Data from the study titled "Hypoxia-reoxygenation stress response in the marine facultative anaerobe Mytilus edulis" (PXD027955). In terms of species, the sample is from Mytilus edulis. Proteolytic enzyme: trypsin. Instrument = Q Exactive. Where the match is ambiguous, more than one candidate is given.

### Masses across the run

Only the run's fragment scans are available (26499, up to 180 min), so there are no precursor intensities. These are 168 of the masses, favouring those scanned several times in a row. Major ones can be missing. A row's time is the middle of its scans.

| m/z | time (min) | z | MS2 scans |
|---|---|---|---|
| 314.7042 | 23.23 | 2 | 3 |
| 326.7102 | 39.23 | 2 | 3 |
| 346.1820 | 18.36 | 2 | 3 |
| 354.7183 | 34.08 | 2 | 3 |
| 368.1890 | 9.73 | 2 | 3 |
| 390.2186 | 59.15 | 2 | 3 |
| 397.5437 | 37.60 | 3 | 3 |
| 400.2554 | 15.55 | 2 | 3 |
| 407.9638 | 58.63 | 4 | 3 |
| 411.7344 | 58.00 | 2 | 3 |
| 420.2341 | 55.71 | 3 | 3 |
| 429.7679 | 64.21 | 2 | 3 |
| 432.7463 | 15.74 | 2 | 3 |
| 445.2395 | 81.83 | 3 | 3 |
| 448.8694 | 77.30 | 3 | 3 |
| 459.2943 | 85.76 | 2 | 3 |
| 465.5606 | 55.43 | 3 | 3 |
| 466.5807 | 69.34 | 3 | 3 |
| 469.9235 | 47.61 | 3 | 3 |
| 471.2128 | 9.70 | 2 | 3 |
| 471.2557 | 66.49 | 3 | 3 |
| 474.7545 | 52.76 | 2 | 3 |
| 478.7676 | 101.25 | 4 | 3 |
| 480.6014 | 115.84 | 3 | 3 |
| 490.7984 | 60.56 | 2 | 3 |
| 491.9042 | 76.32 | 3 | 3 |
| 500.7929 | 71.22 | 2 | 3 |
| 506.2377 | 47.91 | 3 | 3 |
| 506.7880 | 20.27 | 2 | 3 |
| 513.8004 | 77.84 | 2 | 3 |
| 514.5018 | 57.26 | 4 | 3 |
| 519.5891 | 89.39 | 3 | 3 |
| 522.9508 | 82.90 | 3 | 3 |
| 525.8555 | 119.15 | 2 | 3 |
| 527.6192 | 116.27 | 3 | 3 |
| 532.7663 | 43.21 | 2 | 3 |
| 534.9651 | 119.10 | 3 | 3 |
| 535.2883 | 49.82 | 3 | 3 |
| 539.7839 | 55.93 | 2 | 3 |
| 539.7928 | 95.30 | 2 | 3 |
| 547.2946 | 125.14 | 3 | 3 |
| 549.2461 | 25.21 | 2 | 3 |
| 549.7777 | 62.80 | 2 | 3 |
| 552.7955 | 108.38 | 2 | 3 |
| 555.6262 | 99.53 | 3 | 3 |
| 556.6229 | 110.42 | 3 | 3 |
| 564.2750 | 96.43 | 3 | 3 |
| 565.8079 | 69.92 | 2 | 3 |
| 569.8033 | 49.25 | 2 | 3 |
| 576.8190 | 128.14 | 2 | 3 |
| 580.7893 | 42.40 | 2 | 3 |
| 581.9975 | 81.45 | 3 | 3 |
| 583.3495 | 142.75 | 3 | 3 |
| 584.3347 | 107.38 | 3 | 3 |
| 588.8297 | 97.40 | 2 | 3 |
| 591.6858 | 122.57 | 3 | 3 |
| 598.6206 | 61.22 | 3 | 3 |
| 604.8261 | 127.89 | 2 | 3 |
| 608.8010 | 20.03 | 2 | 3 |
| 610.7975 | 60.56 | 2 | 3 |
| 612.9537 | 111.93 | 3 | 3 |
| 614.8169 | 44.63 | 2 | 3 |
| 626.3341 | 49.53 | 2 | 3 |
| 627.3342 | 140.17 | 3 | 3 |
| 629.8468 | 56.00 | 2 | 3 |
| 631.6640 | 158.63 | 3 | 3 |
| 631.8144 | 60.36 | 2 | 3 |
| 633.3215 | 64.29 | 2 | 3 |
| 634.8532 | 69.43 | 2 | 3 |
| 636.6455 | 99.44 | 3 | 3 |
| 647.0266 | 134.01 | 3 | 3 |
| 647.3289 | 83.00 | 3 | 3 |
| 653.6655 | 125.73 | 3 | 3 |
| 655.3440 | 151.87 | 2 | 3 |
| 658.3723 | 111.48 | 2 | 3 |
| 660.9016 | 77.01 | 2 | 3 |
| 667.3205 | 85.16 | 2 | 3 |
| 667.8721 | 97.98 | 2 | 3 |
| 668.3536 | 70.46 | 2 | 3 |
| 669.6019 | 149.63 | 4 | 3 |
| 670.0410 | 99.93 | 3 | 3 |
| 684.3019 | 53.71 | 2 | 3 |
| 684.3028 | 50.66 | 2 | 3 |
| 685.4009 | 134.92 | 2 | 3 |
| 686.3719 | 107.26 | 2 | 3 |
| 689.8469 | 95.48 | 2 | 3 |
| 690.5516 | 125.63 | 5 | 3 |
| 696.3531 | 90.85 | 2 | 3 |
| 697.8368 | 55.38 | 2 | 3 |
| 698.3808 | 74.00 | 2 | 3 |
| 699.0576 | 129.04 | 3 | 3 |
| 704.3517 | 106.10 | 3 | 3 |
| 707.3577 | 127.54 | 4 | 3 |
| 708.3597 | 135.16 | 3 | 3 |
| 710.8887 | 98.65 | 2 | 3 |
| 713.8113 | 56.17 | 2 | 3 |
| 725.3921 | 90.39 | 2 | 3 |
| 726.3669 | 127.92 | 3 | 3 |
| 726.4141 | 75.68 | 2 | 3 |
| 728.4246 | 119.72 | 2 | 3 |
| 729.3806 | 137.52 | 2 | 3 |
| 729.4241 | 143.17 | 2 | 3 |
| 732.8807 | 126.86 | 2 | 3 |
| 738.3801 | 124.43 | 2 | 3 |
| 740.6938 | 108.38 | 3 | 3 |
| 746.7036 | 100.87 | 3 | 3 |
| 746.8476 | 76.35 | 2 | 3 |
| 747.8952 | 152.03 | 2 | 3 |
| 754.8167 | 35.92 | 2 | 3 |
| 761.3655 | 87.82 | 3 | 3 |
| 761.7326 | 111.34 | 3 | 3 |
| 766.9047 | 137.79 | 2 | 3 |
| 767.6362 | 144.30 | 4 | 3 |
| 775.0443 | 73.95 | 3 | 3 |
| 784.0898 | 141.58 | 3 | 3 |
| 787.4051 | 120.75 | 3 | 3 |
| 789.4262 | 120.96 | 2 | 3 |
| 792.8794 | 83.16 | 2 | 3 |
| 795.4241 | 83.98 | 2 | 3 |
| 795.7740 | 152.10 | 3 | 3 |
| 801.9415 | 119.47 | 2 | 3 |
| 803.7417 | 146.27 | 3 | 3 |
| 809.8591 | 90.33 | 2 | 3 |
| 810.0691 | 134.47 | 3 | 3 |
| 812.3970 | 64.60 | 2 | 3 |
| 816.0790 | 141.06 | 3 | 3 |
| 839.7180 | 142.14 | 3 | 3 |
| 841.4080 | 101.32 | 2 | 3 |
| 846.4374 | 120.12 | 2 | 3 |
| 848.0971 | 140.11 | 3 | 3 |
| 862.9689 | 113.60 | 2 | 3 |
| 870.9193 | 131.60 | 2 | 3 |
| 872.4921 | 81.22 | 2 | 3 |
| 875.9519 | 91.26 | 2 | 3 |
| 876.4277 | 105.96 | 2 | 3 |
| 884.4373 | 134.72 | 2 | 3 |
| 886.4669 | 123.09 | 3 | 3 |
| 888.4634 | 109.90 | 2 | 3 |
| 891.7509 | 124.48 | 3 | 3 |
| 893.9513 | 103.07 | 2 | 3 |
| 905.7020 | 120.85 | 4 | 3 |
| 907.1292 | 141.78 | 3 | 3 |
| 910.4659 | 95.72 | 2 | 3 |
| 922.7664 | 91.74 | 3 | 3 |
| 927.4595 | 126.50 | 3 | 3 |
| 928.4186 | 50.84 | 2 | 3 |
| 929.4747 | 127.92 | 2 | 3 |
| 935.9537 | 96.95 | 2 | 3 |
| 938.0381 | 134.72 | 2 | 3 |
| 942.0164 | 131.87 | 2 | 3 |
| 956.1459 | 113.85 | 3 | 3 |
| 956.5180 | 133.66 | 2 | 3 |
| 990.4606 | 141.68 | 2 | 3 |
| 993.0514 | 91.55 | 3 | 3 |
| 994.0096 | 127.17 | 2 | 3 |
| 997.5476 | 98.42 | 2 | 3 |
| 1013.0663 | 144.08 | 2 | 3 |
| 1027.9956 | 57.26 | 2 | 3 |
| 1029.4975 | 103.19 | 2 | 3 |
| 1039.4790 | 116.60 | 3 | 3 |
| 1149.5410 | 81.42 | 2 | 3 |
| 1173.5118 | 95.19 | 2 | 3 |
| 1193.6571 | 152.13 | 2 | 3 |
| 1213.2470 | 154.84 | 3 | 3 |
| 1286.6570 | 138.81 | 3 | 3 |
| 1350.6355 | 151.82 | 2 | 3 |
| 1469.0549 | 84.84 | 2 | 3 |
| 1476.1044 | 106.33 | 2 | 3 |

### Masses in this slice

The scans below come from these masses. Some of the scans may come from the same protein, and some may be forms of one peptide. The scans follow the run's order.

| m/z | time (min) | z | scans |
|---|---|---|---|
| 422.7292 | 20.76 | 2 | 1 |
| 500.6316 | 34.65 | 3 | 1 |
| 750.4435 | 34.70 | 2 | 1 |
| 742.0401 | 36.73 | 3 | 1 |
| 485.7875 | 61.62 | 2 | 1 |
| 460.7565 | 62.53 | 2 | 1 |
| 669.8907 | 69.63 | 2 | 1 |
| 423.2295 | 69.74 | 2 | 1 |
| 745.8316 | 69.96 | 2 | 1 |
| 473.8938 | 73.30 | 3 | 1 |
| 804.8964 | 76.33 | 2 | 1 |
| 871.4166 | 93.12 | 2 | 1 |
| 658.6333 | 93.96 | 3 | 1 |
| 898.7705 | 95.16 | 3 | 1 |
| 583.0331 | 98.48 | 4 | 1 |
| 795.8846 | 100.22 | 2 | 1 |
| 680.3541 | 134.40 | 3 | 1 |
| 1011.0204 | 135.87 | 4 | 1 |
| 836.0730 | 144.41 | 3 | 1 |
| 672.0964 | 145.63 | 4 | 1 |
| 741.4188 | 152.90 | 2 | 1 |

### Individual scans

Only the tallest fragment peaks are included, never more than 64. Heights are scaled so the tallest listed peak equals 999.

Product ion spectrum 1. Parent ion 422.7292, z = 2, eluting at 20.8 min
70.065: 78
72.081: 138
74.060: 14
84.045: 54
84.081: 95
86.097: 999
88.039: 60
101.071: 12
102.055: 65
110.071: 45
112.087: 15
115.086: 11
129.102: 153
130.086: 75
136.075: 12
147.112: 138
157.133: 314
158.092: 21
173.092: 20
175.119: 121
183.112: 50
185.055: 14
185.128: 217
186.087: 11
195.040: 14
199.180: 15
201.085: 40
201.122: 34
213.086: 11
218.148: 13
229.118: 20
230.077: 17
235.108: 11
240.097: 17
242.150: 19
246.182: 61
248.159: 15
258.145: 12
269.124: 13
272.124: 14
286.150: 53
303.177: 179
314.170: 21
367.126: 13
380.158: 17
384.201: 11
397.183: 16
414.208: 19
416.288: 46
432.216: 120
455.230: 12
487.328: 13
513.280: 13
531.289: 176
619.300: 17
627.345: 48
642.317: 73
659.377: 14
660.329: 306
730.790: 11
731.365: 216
Fragment annotation: 175.119 (y1); 303.177 (y2); 432.216 (y3); 531.289 (y4); 660.329 (y5); 731.365 (y6); 185.128 (b2); 314.170 (b3); 158.092 (y1-NH3); 286.150 (y2-NH3); 414.208 (y3-H2O); 513.280 (y4-H2O); 642.317 (y5-H2O); 157.133 (a2); 173.092 (int. AE-CO); 201.085 (int. AE); 201.122 (int. EV-CO); 229.118 (int. EV); 72.081 (Imm-V); 84.045 (Imm-E-H2O); 86.097 (Imm-L/I); 101.071 (Imm-Q); 102.055 (Imm-E); 112.087 (Imm-R-NH3)
Sequence: LAEVEQR
Confidence in the match: very high, 99%
Also possible: nothing close

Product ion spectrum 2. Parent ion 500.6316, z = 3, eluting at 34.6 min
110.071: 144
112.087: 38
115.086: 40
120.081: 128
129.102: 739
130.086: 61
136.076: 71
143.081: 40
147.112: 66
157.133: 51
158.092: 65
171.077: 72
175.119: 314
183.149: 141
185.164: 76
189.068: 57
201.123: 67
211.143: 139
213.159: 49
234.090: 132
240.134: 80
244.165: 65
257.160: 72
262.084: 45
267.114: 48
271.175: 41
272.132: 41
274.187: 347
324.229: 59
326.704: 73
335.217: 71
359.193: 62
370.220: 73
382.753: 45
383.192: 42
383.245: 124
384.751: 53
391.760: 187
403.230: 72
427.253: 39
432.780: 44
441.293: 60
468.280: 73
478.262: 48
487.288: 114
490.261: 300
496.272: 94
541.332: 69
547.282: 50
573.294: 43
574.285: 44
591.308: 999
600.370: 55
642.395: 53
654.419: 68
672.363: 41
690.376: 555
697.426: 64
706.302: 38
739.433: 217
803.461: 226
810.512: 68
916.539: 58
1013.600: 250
Fragment annotation: 175.119 (y1); 274.187 (y2); 403.230 (y3); 490.261 (y4); 591.308 (y5); 690.376 (y6); 803.461 (y7); 916.539 (y8); 1013.600 (y9); 359.193 (b3); 487.288 (b4); 697.426 (b6); 810.512 (b7); 158.092 (y1-NH3); 257.160 (y2-NH3); 573.294 (y5-H2O); 574.285 (y5-NH3); 672.363 (y6-H2O); 183.149 (int. PL-CO); 185.164 (int. LV-CO); 201.123 (int. VT); 211.143 (int. PL); 213.159 (int. LV); 324.229 (int. PLL); 468.280 (int. EKPL); 112.087 (Imm-R-NH3)
Sequence: KTEKPLLVTSEVR
Confidence in the match: very high, 99%
Also possible: nothing close

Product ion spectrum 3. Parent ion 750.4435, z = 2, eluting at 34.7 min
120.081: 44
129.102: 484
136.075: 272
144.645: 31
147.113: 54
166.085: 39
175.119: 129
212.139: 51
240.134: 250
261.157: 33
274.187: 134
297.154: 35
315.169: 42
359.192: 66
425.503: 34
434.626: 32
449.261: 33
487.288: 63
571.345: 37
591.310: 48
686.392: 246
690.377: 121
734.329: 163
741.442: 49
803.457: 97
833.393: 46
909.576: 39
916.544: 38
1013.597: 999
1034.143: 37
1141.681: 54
Same neutral mass as scan 2, at another charge and at about the same time. The peaks in common include scan 2's b4, y1, y2, y5, y6, y7, y8 and y9.
Fragment annotation: 175.119 (y1); 274.187 (y2); 591.310 (y5); 690.377 (y6); 803.457 (y7); 916.544 (y8); 1013.597 (y9); 1141.681 (y10); 571.345 (y10(2+)); 686.392 (y12(2+)); 359.192 (b3); 487.288 (b4); 909.576 (b8); 212.139 (b2-H2O); 741.442 (parent-H2O(2+))
Sequence: KTEKPLLVTSEVR
Confidence in the match: very high, 99%
Also possible: nothing close

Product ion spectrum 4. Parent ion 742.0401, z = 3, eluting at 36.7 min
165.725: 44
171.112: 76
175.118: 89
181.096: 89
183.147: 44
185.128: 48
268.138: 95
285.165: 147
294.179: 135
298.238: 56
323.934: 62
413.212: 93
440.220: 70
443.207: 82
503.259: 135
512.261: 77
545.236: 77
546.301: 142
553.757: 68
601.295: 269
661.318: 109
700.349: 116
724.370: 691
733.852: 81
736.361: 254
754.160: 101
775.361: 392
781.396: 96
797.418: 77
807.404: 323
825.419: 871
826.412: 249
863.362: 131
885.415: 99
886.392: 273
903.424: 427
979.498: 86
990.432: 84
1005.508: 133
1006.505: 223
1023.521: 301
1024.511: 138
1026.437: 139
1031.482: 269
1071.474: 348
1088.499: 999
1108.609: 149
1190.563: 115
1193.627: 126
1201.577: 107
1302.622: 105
Fragment annotation: 175.118 (y1); 546.301 (y4); 661.318 (y5); 775.361 (y6); 903.424 (y7); 1031.482 (y8); 1088.499 (y9); 1201.577 (y10); 601.295 (y10(2+)); 1302.622 (y11); 700.349 (y12(2+)); 285.165 (b2); 724.370 (b7); 825.419 (b8); 413.212 (b8(2+)); 1023.521 (b10); 512.261 (b10(2+)); 1193.627 (b12); 885.415 (y7-H2O); 886.392 (y7-NH3); 443.207 (y7-H2O(2+)); 1071.474 (y9-NH3); 268.138 (b2-NH3); 807.404 (b8-H2O); 1005.508 (b10-H2O); 1006.505 (b10-NH3); 503.259 (b10-H2O(2+)); 797.418 (a8); 736.361 (parent-NH3(3+)); 171.112 (int. IG)
Sequence: QRPIGGDTPTLGQQNDENKR
Confidence in the match: very high, 98%
Also possible: nothing close

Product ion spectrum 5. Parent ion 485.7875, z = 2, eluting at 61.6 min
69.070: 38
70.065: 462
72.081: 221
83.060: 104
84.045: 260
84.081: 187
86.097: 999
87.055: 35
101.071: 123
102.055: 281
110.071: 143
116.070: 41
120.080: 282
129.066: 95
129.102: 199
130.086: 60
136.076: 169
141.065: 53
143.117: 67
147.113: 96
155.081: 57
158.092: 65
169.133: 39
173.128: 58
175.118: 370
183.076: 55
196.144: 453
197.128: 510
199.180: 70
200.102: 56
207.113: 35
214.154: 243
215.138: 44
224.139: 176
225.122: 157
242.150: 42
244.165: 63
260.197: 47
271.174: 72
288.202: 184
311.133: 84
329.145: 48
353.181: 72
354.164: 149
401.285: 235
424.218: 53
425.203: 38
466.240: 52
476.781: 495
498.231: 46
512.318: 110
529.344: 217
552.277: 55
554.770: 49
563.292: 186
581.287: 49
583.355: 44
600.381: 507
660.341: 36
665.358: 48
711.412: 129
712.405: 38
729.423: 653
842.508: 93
Fragment annotation: 175.118 (y1); 288.202 (y2); 401.285 (y3); 529.344 (y4); 600.381 (y5); 729.423 (y6); 842.508 (y7); 242.150 (b2); 158.092 (y1-NH3); 271.174 (y2-NH3); 512.318 (y4-NH3); 583.355 (y5-NH3); 711.412 (y6-H2O); 224.139 (b2-H2O); 225.122 (b2-NH3); 353.181 (b3-H2O); 354.164 (b3-NH3); 424.218 (b4-H2O); 425.203 (b4-NH3); 552.277 (b5-H2O); 665.358 (b6-H2O); 101.071 (a1); 214.154 (a2); 476.781 (parent-H2O(2+)); 200.102 (int. AQ); 311.133 (int. EAQ-H2O); 329.145 (int. EAQ); 84.045 (Imm-E-H2O); 86.097 (Imm-L/I); 102.055 (Imm-E)
Sequence: QLEAQLLR
Confidence in the match: very high, 99%
Also possible: nothing close

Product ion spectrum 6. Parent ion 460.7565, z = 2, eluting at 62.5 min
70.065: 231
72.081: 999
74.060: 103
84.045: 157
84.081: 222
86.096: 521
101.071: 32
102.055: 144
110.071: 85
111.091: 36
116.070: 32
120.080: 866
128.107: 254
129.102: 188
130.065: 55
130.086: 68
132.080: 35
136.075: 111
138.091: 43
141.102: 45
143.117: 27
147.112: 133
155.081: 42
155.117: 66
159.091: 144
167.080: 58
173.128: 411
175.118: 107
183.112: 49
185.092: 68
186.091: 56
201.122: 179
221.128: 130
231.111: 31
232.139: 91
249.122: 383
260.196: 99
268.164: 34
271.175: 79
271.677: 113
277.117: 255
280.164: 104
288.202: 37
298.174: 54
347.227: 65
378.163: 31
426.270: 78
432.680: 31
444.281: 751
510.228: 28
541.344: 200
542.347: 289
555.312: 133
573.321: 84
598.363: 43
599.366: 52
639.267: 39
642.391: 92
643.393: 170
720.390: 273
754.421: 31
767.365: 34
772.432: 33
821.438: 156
Fragment annotation: 147.112 (y1); 260.196 (y2); 347.227 (y3); 444.281 (y4); 573.321 (y5); 720.390 (y6); 821.438 (y7); 201.122 (b2); 129.102 (y1-H2O); 130.086 (y1-NH3); 426.270 (y4-H2O); 555.312 (y5-H2O); 183.112 (b2-H2O); 173.128 (a2); 167.080 (int. PS-H2O); 185.092 (int. PS); 221.128 (int. TF-CO); 231.111 (int. TF-H2O); 249.122 (int. TF); 277.117 (int. FE); 280.164 (int. PSL-H2O); 298.174 (int. PSL); 378.163 (int. TFE); 70.065 (Imm-P); 72.081 (Imm-V); 74.060 (Imm-T); 84.045 (Imm-E-H2O); 84.081 (Imm-K-NH3); 86.096 (Imm-L/I); 102.055 (Imm-E); 120.080 (Imm-F)
Sequence: VTFEPSLK
Confidence in the match: very high, 99%
Also possible: nothing close

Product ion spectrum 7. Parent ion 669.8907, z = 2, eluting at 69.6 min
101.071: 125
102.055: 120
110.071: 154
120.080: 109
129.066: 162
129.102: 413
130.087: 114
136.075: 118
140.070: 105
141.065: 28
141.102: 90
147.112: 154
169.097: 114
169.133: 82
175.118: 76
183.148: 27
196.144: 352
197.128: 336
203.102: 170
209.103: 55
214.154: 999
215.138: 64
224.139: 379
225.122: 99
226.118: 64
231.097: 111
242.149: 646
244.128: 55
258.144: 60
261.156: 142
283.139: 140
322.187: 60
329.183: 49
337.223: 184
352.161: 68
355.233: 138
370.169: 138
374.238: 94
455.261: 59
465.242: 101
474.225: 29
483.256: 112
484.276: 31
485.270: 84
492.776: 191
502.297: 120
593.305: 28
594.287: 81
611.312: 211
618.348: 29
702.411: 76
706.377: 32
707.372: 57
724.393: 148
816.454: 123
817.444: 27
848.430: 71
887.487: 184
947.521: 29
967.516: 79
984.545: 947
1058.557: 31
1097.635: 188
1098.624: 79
Fragment annotation: 147.112 (y1); 261.156 (y2); 374.238 (y3); 502.297 (y4); 702.411 (y6); 816.454 (y7); 887.487 (y8); 984.545 (y9); 492.776 (y9(2+)); 1097.635 (y10); 242.149 (b2); 355.233 (b3); 724.393 (b7); 129.102 (y1-H2O); 130.087 (y1-NH3); 244.128 (y2-NH3); 485.270 (y4-NH3); 967.516 (y9-NH3); 224.139 (b2-H2O); 225.122 (b2-NH3); 337.223 (b3-H2O); 707.372 (b7-NH3); 947.521 (b9-H2O); 101.071 (a1); 214.154 (a2); 141.102 (int. PA-CO); 169.097 (int. PA); 283.139 (int. PAN); 329.183 (int. SIQ); 370.169 (int. PANS); 483.256 (int. PANSI); 611.312 (int. PANSIQ)
Sequence: QIIPANSIQINK
Confidence in the match: very high, 99%
Also possible: nothing close

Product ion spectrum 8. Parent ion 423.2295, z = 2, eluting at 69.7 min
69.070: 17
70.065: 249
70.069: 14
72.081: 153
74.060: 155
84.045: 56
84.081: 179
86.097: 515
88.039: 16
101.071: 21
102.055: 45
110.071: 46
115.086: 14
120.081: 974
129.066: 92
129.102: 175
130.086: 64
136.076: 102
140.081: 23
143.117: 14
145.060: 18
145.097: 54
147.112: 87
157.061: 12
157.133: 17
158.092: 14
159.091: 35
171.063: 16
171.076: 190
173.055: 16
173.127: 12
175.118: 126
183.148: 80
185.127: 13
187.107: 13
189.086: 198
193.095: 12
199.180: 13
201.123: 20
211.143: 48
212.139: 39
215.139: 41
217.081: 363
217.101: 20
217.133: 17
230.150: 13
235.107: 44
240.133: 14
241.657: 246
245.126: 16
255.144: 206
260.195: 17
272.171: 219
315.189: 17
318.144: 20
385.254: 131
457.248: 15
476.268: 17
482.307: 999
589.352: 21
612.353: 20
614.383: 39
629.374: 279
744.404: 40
Fragment annotation: 175.118 (y1); 272.171 (y2); 385.254 (y3); 482.307 (y4); 241.657 (y4(2+)); 629.374 (y5); 315.189 (y5(2+)); 744.404 (y6); 217.081 (b2); 158.092 (y1-NH3); 255.144 (y2-NH3); 612.353 (y5-NH3); 74.060 (a1); 189.086 (a2); 183.148 (int. PL-CO); 211.143 (int. PL); 217.133 (int. FP-CO); 245.126 (int. FP); 70.065 (Imm-P); 86.097 (Imm-L/I); 88.039 (Imm-D); 120.081 (Imm-F)
Sequence: TDFPLPR
Confidence in the match: very high, 99%
Also possible: nothing close

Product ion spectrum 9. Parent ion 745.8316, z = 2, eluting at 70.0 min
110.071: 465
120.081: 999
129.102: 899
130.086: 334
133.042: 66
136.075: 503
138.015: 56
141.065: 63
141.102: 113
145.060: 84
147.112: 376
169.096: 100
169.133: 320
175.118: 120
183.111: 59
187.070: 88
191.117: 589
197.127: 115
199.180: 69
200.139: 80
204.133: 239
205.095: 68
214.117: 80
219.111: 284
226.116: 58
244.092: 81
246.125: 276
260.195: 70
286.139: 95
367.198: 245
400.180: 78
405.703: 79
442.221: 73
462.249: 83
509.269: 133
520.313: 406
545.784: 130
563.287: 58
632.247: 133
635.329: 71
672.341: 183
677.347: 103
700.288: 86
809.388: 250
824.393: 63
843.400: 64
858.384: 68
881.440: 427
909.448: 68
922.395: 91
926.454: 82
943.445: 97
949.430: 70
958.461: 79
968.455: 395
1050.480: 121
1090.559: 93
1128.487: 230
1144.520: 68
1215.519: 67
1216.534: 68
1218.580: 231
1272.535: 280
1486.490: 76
Fragment annotation: 147.112 (y1); 260.195 (y2); 462.249 (y4); 677.347 (y6); 824.393 (y7); 881.440 (y8); 968.455 (y9); 1128.487 (y10); 1215.519 (y11); 1272.535 (y12); 219.111 (b2); 129.102 (y1-H2O); 130.086 (y1-NH3); 191.117 (a2); 120.081 (Imm-F); 133.042 (Imm-C(cam))
Sequence: AFGSC(+57.02)SGFNTSDIK
Confidence in the match: very high, 99%
Also possible: nothing close

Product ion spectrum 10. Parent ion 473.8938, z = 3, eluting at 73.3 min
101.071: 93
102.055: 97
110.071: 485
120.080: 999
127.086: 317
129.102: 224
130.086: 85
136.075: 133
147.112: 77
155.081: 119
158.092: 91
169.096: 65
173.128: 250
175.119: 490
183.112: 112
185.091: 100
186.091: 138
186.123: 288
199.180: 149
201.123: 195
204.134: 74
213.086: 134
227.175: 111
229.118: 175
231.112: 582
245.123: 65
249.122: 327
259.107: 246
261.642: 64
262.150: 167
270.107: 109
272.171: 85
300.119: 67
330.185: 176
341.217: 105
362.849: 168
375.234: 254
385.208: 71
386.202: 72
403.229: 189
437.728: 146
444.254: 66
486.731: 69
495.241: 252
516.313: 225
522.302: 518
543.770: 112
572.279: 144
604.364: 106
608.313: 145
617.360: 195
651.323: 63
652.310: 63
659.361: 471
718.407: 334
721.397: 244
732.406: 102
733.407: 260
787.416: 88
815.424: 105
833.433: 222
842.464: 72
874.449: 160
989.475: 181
Fragment annotation: 175.119 (y1); 262.150 (y2); 375.234 (y3); 522.302 (y4); 659.361 (y5); 330.185 (y5(2+)); 787.416 (y6); 874.449 (y7); 437.728 (y7(2+)); 989.475 (y8); 495.241 (y8(2+)); 543.770 (y9(2+)); 362.849 (y9(3+)); 572.279 (y10(2+)); 158.092 (y1-NH3); 245.123 (y2-NH3); 385.208 (y6-H2O(2+)); 486.731 (y8-NH3(2+)); 259.107 (b2-H2O); 102.055 (a1); 249.122 (a2); 127.086 (int. GP-CO); 155.081 (int. GP); 173.128 (int. LS-CO); 183.112 (int. LS-H2O); 185.091 (int. PD-CO); 201.123 (int. LS); 213.086 (int. PD); 270.107 (int. GPD); 300.119 (int. PDS); 101.071 (Imm-Q); 110.071 (Imm-H); 120.080 (Imm-F)
Sequence: EFGPDSQHFLSR
Confidence in the match: very high, 99%
Also possible: nothing close

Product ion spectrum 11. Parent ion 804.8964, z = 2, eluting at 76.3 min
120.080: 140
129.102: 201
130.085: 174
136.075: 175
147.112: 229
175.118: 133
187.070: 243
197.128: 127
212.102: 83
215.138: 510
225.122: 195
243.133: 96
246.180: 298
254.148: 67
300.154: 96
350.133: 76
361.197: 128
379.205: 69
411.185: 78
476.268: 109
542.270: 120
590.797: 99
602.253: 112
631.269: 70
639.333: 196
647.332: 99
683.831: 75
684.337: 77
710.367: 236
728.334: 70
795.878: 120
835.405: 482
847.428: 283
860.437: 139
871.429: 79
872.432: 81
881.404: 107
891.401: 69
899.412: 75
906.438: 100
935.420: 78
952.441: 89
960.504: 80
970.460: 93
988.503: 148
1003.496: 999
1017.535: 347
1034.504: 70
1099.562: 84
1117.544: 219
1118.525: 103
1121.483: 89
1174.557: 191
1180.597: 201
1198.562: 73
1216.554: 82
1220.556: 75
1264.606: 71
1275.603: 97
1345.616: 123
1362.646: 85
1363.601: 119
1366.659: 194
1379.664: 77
Fragment annotation: 147.112 (y1); 246.180 (y2); 476.268 (y4); 639.333 (y5); 710.367 (y6); 847.428 (y7); 960.504 (y8); 1017.535 (y9); 1180.597 (y10); 590.797 (y10(2+)); 1366.659 (y12); 683.831 (y12(2+)); 243.133 (b2); 300.154 (b3); 899.412 (b8); 970.460 (b9); 1363.601 (b12); 129.102 (y1-H2O); 130.085 (y1-NH3); 225.122 (b2-H2O); 411.185 (b4-H2O); 631.269 (b6-H2O); 881.404 (b8-H2O); 952.441 (b9-H2O); 1216.554 (b11-H2O); 1345.616 (b12-H2O); 215.138 (a2); 871.429 (a8); 795.878 (parent-H2O(2+)); 187.070 (int. GE); 350.133 (int. GEY); 379.205 (int. GLHA); 136.075 (Imm-Y); 684.337 (y12(2+) 13C); 872.432 (a8 13C)
Sequence: ELGEYGLHAYTEVK
Confidence in the match: very high, 99%
Also possible: nothing close

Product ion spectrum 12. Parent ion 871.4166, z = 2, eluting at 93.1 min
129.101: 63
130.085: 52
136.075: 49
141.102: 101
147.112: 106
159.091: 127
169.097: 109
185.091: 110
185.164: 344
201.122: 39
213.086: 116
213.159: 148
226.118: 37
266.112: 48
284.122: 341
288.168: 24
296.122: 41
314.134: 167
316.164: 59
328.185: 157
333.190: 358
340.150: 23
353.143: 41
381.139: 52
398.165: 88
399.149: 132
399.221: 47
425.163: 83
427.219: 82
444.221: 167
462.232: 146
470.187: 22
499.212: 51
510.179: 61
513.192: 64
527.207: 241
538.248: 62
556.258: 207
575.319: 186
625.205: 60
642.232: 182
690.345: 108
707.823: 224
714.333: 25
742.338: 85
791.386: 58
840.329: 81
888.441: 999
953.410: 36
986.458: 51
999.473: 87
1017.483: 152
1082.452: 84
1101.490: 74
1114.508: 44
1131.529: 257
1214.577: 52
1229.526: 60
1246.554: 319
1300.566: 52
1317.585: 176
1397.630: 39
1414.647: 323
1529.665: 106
Fragment annotation: 147.112 (y1); 333.190 (y2); 462.232 (y3); 575.319 (y4); 690.345 (y5); 791.386 (y6); 888.441 (y7); 1017.483 (y8); 1131.529 (y9); 1246.554 (y10); 1317.585 (y11); 1414.647 (y12); 707.823 (y12(2+)); 1529.665 (y13); 213.159 (b2); 328.185 (b3); 129.101 (y1-H2O); 130.085 (y1-NH3); 316.164 (y2-NH3); 444.221 (y3-H2O); 999.473 (y8-H2O); 1114.508 (y9-NH3); 1229.526 (y10-NH3); 1300.566 (y11-NH3); 185.164 (a2); 141.102 (int. PA-CO); 169.097 (int. PA); 185.091 (int. DP-CO); 213.086 (int. DP); 284.122 (int. DPA); 296.122 (int. PTD-H2O); 314.134 (int. PTD); 398.165 (int. PADN); 399.149 (int. DPAD); 427.219 (int. PTDI); 527.207 (int. PADNE); 556.258 (int. PTDIE); 742.338 (int. PTDIEW); 159.091 (Imm-W)
Sequence: LVDPADNEPTDIEWK
Confidence in the match: very high, 99%
Also possible: nothing close

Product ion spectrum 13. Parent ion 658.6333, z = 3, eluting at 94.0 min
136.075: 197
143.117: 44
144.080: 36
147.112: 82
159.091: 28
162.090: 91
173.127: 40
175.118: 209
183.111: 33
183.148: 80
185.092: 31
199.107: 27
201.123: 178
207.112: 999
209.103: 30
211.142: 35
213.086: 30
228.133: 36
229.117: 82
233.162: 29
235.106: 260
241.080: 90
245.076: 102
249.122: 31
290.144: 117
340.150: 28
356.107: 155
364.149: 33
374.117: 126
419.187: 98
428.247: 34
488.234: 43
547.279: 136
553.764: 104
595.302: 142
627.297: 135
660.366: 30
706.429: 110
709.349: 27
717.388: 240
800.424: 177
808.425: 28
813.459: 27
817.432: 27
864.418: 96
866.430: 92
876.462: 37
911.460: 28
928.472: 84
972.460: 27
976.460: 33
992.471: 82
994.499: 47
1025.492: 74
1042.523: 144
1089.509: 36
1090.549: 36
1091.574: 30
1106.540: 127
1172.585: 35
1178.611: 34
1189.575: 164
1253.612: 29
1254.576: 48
Fragment annotation: 175.118 (y1); 290.144 (y2); 419.187 (y3); 547.279 (y4); 660.366 (y5); 717.388 (y6); 864.418 (y7); 992.471 (y8); 553.764 (y9(2+)); 627.297 (y10(2+)); 235.106 (b2); 364.149 (b3); 800.424 (y7-CH4SO); 488.234 (y8-NH3(2+)); 1042.523 (y9-CH4SO); 1089.509 (y9-NH3); 595.302 (y10-CH4SO(2+)); 207.112 (a2); 201.123 (int. DI-CO); 229.117 (int. DI); 245.076 (int. ED); 356.107 (int. EED-H2O); 374.117 (int. EED); 428.247 (int. GIKE)
Sequence: SFEEDIFNQM(+15.99)GIKEDR
Confidence in the match: very high, 99%
Also possible: nothing close

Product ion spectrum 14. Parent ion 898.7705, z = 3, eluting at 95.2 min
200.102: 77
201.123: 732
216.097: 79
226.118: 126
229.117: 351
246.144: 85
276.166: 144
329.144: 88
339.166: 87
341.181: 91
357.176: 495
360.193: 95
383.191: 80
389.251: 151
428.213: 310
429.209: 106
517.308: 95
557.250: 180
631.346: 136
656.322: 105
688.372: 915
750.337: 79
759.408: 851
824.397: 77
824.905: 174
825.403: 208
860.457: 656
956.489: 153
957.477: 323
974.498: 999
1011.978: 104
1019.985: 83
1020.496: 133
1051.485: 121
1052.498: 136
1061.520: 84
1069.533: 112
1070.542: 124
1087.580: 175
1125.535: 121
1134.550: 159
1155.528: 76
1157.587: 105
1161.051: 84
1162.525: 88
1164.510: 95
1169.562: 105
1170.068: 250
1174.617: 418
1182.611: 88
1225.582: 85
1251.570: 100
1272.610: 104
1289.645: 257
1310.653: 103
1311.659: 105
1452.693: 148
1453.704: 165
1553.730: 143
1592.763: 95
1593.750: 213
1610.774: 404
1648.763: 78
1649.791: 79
Fragment annotation: 276.166 (y2); 389.251 (y3); 517.308 (y4); 631.346 (y5); 688.372 (y6); 759.408 (y7); 860.457 (y8); 974.498 (y9); 1087.580 (y10); 1174.617 (y11); 1289.645 (y12); 1452.693 (y13); 1610.774 (y15); 1019.985 (y19(2+)); 1069.533 (y20(2+)); 1169.562 (y22(2+)); 229.117 (b2); 357.176 (b3); 428.213 (b4); 557.250 (b5); 656.322 (b6); 956.489 (y9-H2O); 957.477 (y9-NH3); 1070.542 (y10-NH3); 1157.587 (y11-NH3); 1272.610 (y12-NH3); 1592.763 (y15-H2O); 1593.750 (y15-NH3); 1125.535 (y21-NH3(2+)); 1161.051 (y22-NH3(2+)); 339.166 (b3-H2O); 201.123 (a2); 200.102 (int. QA); 216.097 (int. NT); 329.144 (int. QAE); 429.209 (int. DANK); 1170.068 (y22(2+) 13C); 1453.704 (y13 13C)
Sequence: DLQAEVDANKGTYDSLNTAGNQLTR
Confidence in the match: very high, 99%
Also possible: nothing close

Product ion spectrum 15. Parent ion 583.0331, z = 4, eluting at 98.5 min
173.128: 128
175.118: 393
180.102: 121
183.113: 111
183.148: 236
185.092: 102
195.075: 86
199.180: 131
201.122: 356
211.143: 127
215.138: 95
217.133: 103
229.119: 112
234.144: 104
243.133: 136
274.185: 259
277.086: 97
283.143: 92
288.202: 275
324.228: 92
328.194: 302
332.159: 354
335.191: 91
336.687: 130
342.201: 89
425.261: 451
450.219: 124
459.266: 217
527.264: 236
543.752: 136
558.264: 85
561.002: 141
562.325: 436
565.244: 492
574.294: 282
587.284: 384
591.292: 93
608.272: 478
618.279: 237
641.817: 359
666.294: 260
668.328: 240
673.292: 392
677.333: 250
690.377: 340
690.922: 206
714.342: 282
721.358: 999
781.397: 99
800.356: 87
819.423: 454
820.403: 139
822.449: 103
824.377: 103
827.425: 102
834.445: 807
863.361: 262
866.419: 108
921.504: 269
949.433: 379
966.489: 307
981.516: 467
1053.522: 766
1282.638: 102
Fragment annotation: 175.118 (y1); 288.202 (y2); 425.261 (y3); 562.325 (y4); 690.377 (y5); 819.423 (y6); 966.489 (y7); 1053.522 (y8); 527.264 (y8(2+)); 591.292 (y9(2+)); 1282.638 (y10); 641.817 (y10(2+)); 677.333 (y11(2+)); 229.119 (b2); 342.201 (b3); 618.279 (b5); 863.361 (b7); 668.328 (y11-H2O(2+)); 201.122 (a2)
Sequence: LDLM(+15.99)EMNIATQSFEQHHLR
Confidence in the match: high, 90%
Also possible: LDLMEM(+15.99)NIATQSFEQHHLR [very low, 10%]

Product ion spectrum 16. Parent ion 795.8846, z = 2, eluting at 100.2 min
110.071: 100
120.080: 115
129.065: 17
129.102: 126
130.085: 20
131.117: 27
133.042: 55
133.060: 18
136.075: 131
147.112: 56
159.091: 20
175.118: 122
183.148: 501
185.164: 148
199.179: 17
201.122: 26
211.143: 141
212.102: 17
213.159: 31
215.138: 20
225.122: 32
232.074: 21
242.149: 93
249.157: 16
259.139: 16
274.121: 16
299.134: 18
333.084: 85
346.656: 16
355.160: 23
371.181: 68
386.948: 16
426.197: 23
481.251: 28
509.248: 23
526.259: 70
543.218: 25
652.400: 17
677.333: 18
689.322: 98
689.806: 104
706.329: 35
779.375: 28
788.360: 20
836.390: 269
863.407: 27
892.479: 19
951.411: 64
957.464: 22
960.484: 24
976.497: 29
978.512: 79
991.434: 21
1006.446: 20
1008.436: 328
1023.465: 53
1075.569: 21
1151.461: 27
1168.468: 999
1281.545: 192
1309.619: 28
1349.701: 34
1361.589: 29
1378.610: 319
Fragment annotation: 175.118 (y1); 526.259 (y4); 689.322 (y5); 836.390 (y6); 951.411 (y7); 1008.436 (y8); 1168.468 (y9); 1281.545 (y10); 1378.610 (y11); 689.806 (y11(2+)); 213.159 (b2); 259.139 (y2-NH3); 1361.589 (y11-NH3); 185.164 (a2); 183.148 (int. IP-CO); 211.143 (int. IP); 274.121 (int. IC(+57.02)); 333.084 (int. C(+57.02)GD); 543.218 (int. PIC(+57.02)GD); 120.080 (Imm-F); 133.042 (Imm-C(cam)); 136.075 (Imm-Y)
Sequence: VIPIC(+57.02)GDFYSYTR
Confidence in the match: very high, 99%
Also possible: nothing close

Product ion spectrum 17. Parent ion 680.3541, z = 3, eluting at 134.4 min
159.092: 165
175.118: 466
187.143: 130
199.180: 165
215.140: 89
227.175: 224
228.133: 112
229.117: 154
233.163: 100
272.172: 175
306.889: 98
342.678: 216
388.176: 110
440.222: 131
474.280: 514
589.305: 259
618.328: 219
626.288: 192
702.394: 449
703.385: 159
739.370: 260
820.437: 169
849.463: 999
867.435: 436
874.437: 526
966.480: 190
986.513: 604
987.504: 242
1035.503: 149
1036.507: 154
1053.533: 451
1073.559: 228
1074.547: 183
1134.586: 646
Fragment annotation: 175.118 (y1); 474.280 (y3); 589.305 (y4); 702.394 (y5); 849.463 (y6); 986.513 (y7); 1073.559 (y8); 820.437 (y13(2+)); 618.328 (y15(3+)); 626.288 (b6); 739.370 (b7); 867.435 (b8); 1053.533 (b10); 1035.503 (b10-H2O); 1036.507 (b10-NH3); 228.133 (int. QV); 229.117 (int. LD); 440.222 (int. GRPE); 159.092 (Imm-W)
Sequence: AN(+0.98)GRPEIQVSHFLDWLR
Confidence in the match: high, 90%
Also possible: nothing close

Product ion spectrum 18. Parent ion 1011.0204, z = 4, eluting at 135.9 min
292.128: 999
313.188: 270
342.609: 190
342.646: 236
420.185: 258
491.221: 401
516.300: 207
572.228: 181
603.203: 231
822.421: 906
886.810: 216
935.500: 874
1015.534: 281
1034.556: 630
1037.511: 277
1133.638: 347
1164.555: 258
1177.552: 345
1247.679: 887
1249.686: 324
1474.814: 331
Fragment annotation: 822.421 (y7); 935.500 (y8); 1034.556 (y9); 1133.638 (y10); 1247.679 (y11); 1474.814 (y13); 1015.534 (y18(2+)); 292.128 (b2); 420.185 (b3); 491.221 (b4); 313.188 (int. QAI)
Sequence: YQQAITPIHSLVDSVNDEANELQNLNVVLSHTNVHK selected as M+1
Confidence in the match: high, 85%
Also possible: nothing close

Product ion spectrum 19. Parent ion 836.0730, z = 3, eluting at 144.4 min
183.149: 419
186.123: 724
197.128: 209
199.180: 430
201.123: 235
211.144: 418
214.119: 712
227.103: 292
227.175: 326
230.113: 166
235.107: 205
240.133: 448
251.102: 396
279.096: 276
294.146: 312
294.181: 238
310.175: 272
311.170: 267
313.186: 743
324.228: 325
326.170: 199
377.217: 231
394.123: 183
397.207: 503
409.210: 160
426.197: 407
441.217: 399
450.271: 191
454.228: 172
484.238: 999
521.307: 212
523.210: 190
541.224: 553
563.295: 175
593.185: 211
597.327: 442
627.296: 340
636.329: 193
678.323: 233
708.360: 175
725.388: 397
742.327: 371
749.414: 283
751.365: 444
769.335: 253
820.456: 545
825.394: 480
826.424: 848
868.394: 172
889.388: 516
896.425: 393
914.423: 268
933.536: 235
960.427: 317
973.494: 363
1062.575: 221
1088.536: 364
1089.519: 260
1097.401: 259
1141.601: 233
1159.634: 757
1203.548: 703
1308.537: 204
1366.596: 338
Fragment annotation: 310.175 (y2); 397.207 (y3); 484.238 (y4); 597.327 (y5); 725.388 (y6); 826.424 (y7); 973.494 (y8); 1088.536 (y9); 1203.548 (y10); 1366.596 (y11); 227.175 (b2); 324.228 (b3); 708.360 (y6-NH3); 199.180 (a2); 214.119 (int. AAA); 240.133 (int. PAA); 311.170 (int. PAAA); 394.123 (int. DDY); 426.197 (int. PAAAD); 450.271 (int. PLPAA); 521.307 (int. PLPAAA); 541.224 (int. PAAADD)
Sequence: ILPLPAAADDYYDDFTQISSYK
Confidence in the match: very high, 99%
Also possible: nothing close

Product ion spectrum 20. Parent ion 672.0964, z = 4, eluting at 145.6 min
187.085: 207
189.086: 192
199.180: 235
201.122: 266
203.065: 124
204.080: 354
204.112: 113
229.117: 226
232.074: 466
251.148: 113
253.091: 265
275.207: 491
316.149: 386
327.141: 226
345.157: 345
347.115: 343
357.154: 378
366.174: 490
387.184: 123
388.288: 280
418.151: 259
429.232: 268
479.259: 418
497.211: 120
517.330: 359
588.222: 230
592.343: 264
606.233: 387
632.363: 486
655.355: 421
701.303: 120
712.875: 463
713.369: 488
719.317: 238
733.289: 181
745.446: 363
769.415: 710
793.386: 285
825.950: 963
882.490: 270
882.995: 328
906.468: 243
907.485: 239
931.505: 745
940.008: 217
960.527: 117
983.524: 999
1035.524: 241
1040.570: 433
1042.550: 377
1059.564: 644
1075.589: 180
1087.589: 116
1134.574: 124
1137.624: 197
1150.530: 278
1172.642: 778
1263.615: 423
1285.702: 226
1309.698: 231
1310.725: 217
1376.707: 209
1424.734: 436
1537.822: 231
Fragment annotation: 275.207 (y2); 388.288 (y3); 517.330 (y4); 632.363 (y5); 745.446 (y6); 931.505 (y8); 1059.564 (y9); 1172.642 (y10); 1309.698 (y11); 655.355 (y11(2+)); 1424.734 (y12); 712.875 (y12(2+)); 1537.822 (y13); 769.415 (y13(2+)); 825.950 (y14(2+)); 882.490 (y15(2+)); 940.008 (y16(2+)); 983.524 (y17(2+)); 1075.589 (y19(2+)); 189.086 (b2); 606.233 (b5); 719.317 (b6); 429.232 (y7-NH3(2+)); 1042.550 (y9-NH3); 357.154 (b3-H2O); 588.222 (b5-H2O); 701.303 (b6-H2O); 201.122 (int. IS); 203.065 (int. SD); 204.080 (int. C(+57.02)A-CO); 229.117 (int. DI); 232.074 (int. C(+57.02)A); 251.148 (int. HL); 253.091 (int. DH); 316.149 (int. ISD); 345.157 (int. C(+57.02)AI); 347.115 (int. WC(+57.02)); 366.174 (int. IDH); 387.184 (int. AISD); 418.151 (int. WC(+57.02)A); 479.259 (int. LIDH); 882.995 (y15(2+) 13C)
Sequence: STWC(+57.02)AISDILIDHLQGEIDEIKK selected as M+1
Confidence in the match: very high, 99%
Also possible: nothing close

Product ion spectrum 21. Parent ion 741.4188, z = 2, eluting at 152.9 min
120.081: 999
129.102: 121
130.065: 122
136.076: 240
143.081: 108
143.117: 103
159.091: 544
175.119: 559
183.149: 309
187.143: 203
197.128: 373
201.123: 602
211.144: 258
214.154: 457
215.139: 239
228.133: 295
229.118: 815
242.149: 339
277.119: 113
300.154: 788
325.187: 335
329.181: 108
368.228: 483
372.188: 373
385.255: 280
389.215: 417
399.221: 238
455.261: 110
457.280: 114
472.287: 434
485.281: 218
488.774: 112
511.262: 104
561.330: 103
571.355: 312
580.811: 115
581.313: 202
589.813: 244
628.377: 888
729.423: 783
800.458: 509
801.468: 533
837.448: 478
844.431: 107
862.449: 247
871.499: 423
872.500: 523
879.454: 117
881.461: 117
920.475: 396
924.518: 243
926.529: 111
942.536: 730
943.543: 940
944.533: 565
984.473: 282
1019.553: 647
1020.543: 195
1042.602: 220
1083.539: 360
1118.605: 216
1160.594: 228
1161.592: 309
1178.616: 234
Fragment annotation: none
Sequence: no peptide assigned

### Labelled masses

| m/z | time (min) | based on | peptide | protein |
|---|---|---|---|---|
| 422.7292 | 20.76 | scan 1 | LAEVEQR | Dystrophin, isoforms A/C/F/G/H,Dystrophin-related protein 2,Utrophin,Dystrophin,Dystrophin, isoform E,Dystrophin, isoform B,Dystrophin, isoform D (A0A8S3QP07) |
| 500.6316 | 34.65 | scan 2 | KTEKPLLVTSEVR | Adenosine kinase (A0A8S3TLZ7) |
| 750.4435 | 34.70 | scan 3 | KTEKPLLVTSEVR | Adenosine kinase (A0A8S3TLZ7) |
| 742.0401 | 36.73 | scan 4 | QRPIGGDTPTLGQQNDENKR | Dystrophin, isoforms A/C/F/G/H,Dystrophin-related protein 2,Utrophin,Dystrophin,Dystrophin, isoform E,Dystrophin, isoform B,Dystrophin, isoform D (A0A8S3QP07) |
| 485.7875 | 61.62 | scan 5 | QLEAQLLR | Dystrophin, isoforms A/C/F/G/H,Dystrophin-related protein 2,Utrophin,Dystrophin,Dystrophin, isoform E,Dystrophin, isoform B,Dystrophin, isoform D (A0A8S3QP07) |
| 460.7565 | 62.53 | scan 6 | VTFEPSLK | Adenosine kinase (A0A8S3TLZ7) |
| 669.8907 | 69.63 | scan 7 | QIIPANSIQINK | non-specific protein-tyrosine kinase (A0A8S3PQR1) |
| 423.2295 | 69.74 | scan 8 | TDFPLPR | non-specific protein-tyrosine kinase (A0A8S3PQR1) |
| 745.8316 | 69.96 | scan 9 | AFGSC(+57.02)SGFNTSDIK | Adenosine kinase (A0A8S3TLZ7) |
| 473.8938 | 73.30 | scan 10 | EFGPDSQHFLSR | Dystrophin, isoforms A/C/F/G/H,Dystrophin-related protein 2,Utrophin,Dystrophin,Dystrophin, isoform E,Dystrophin, isoform B,Dystrophin, isoform D (A0A8S3QP07) |
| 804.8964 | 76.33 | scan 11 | ELGEYGLHAYTEVK | aldehyde dehydrogenase (NAD(+)) (A0A8S3T4E0) |
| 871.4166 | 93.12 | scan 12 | LVDPADNEPTDIEWK | Adenosine kinase (A0A8S3TLZ7) |
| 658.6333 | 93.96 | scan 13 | SFEEDIFNQM(+15.99)GIKEDR | Adenosine kinase (A0A8S3TLZ7) |
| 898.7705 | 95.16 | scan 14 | DLQAEVDANKGTYDSLNTAGNQLTR | Dystrophin, isoforms A/C/F/G/H,Dystrophin-related protein 2,Utrophin,Dystrophin,Dystrophin, isoform E,Dystrophin, isoform B,Dystrophin, isoform D (A0A8S3QP07) |
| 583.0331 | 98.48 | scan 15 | LDLM(+15.99)EMNIATQSFEQHHLR (site uncertain) | Dystrophin, isoforms A/C/F/G/H,Dystrophin-related protein 2,Utrophin,Dystrophin,Dystrophin, isoform E,Dystrophin, isoform B,Dystrophin, isoform D (A0A8S3QP07) |
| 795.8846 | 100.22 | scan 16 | VIPIC(+57.02)GDFYSYTR | aldehyde dehydrogenase (NAD(+)) (A0A8S3T4E0) |
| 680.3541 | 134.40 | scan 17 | AN(+0.98)GRPEIQVSHFLDWLR | Dystrophin, isoforms A/C/F/G/H,Dystrophin-related protein 2,Utrophin,Dystrophin,Dystrophin, isoform E,Dystrophin, isoform B,Dystrophin, isoform D (A0A8S3QP07) |
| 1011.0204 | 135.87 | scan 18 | YQQAITPIHSLVDSVNDEANELQNLNVVLSHTNVHK selected as M+1 | Dystrophin, isoforms A/C/F/G/H,Dystrophin-related protein 2,Utrophin,Dystrophin,Dystrophin, isoform E,Dystrophin, isoform B,Dystrophin, isoform D (A0A8S3QP07) |
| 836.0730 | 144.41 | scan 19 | ILPLPAAADDYYDDFTQISSYK | Adenosine kinase (A0A8S3TLZ7) |
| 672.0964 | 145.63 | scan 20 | STWC(+57.02)AISDILIDHLQGEIDEIKK selected as M+1 | Dystrophin, isoforms A/C/F/G/H,Dystrophin-related protein 2,Utrophin,Dystrophin,Dystrophin, isoform E,Dystrophin, isoform B,Dystrophin, isoform D (A0A8S3QP07) |
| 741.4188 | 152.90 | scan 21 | unknown | - |

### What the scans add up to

- Scans 1, 4, 5, 10, 14, 15, 17, 18 and 20: 9 peptides of Dystrophin, isoforms A/C/F/G/H,Dystrophin-related protein 2,Utrophin,Dystrophin,Dystrophin, isoform E,Dystrophin, isoform B,Dystrophin, isoform D (MEDL_12106, A0A8S3QP07). These scans cover residues 18-42, 108-127, 243-301, 329-340, 406-424, 513-529, 676-682 and 810-817 of its 930 residues.
- Scans 2, 3, 6, 9, 12, 13 and 19: 6 peptides of Adenosine kinase (MEDL_45306, A0A8S3TLZ7). These scans cover residues 263-276, 411-438, 455-476 and 490-513 of its 521 residues.
- Scans 7 and 8: 2 peptides of non-specific protein-tyrosine kinase (MEDL_1664, A0A8S3PQR1). These scans cover residues 49-60 and 154-160 of its 1434 residues.
- Scans 11 and 16: 2 peptides of aldehyde dehydrogenase (NAD(+)) (MEDL_37064, A0A8S3T4E0). These scans cover residues 163-175 and 496-509 of its 520 residues.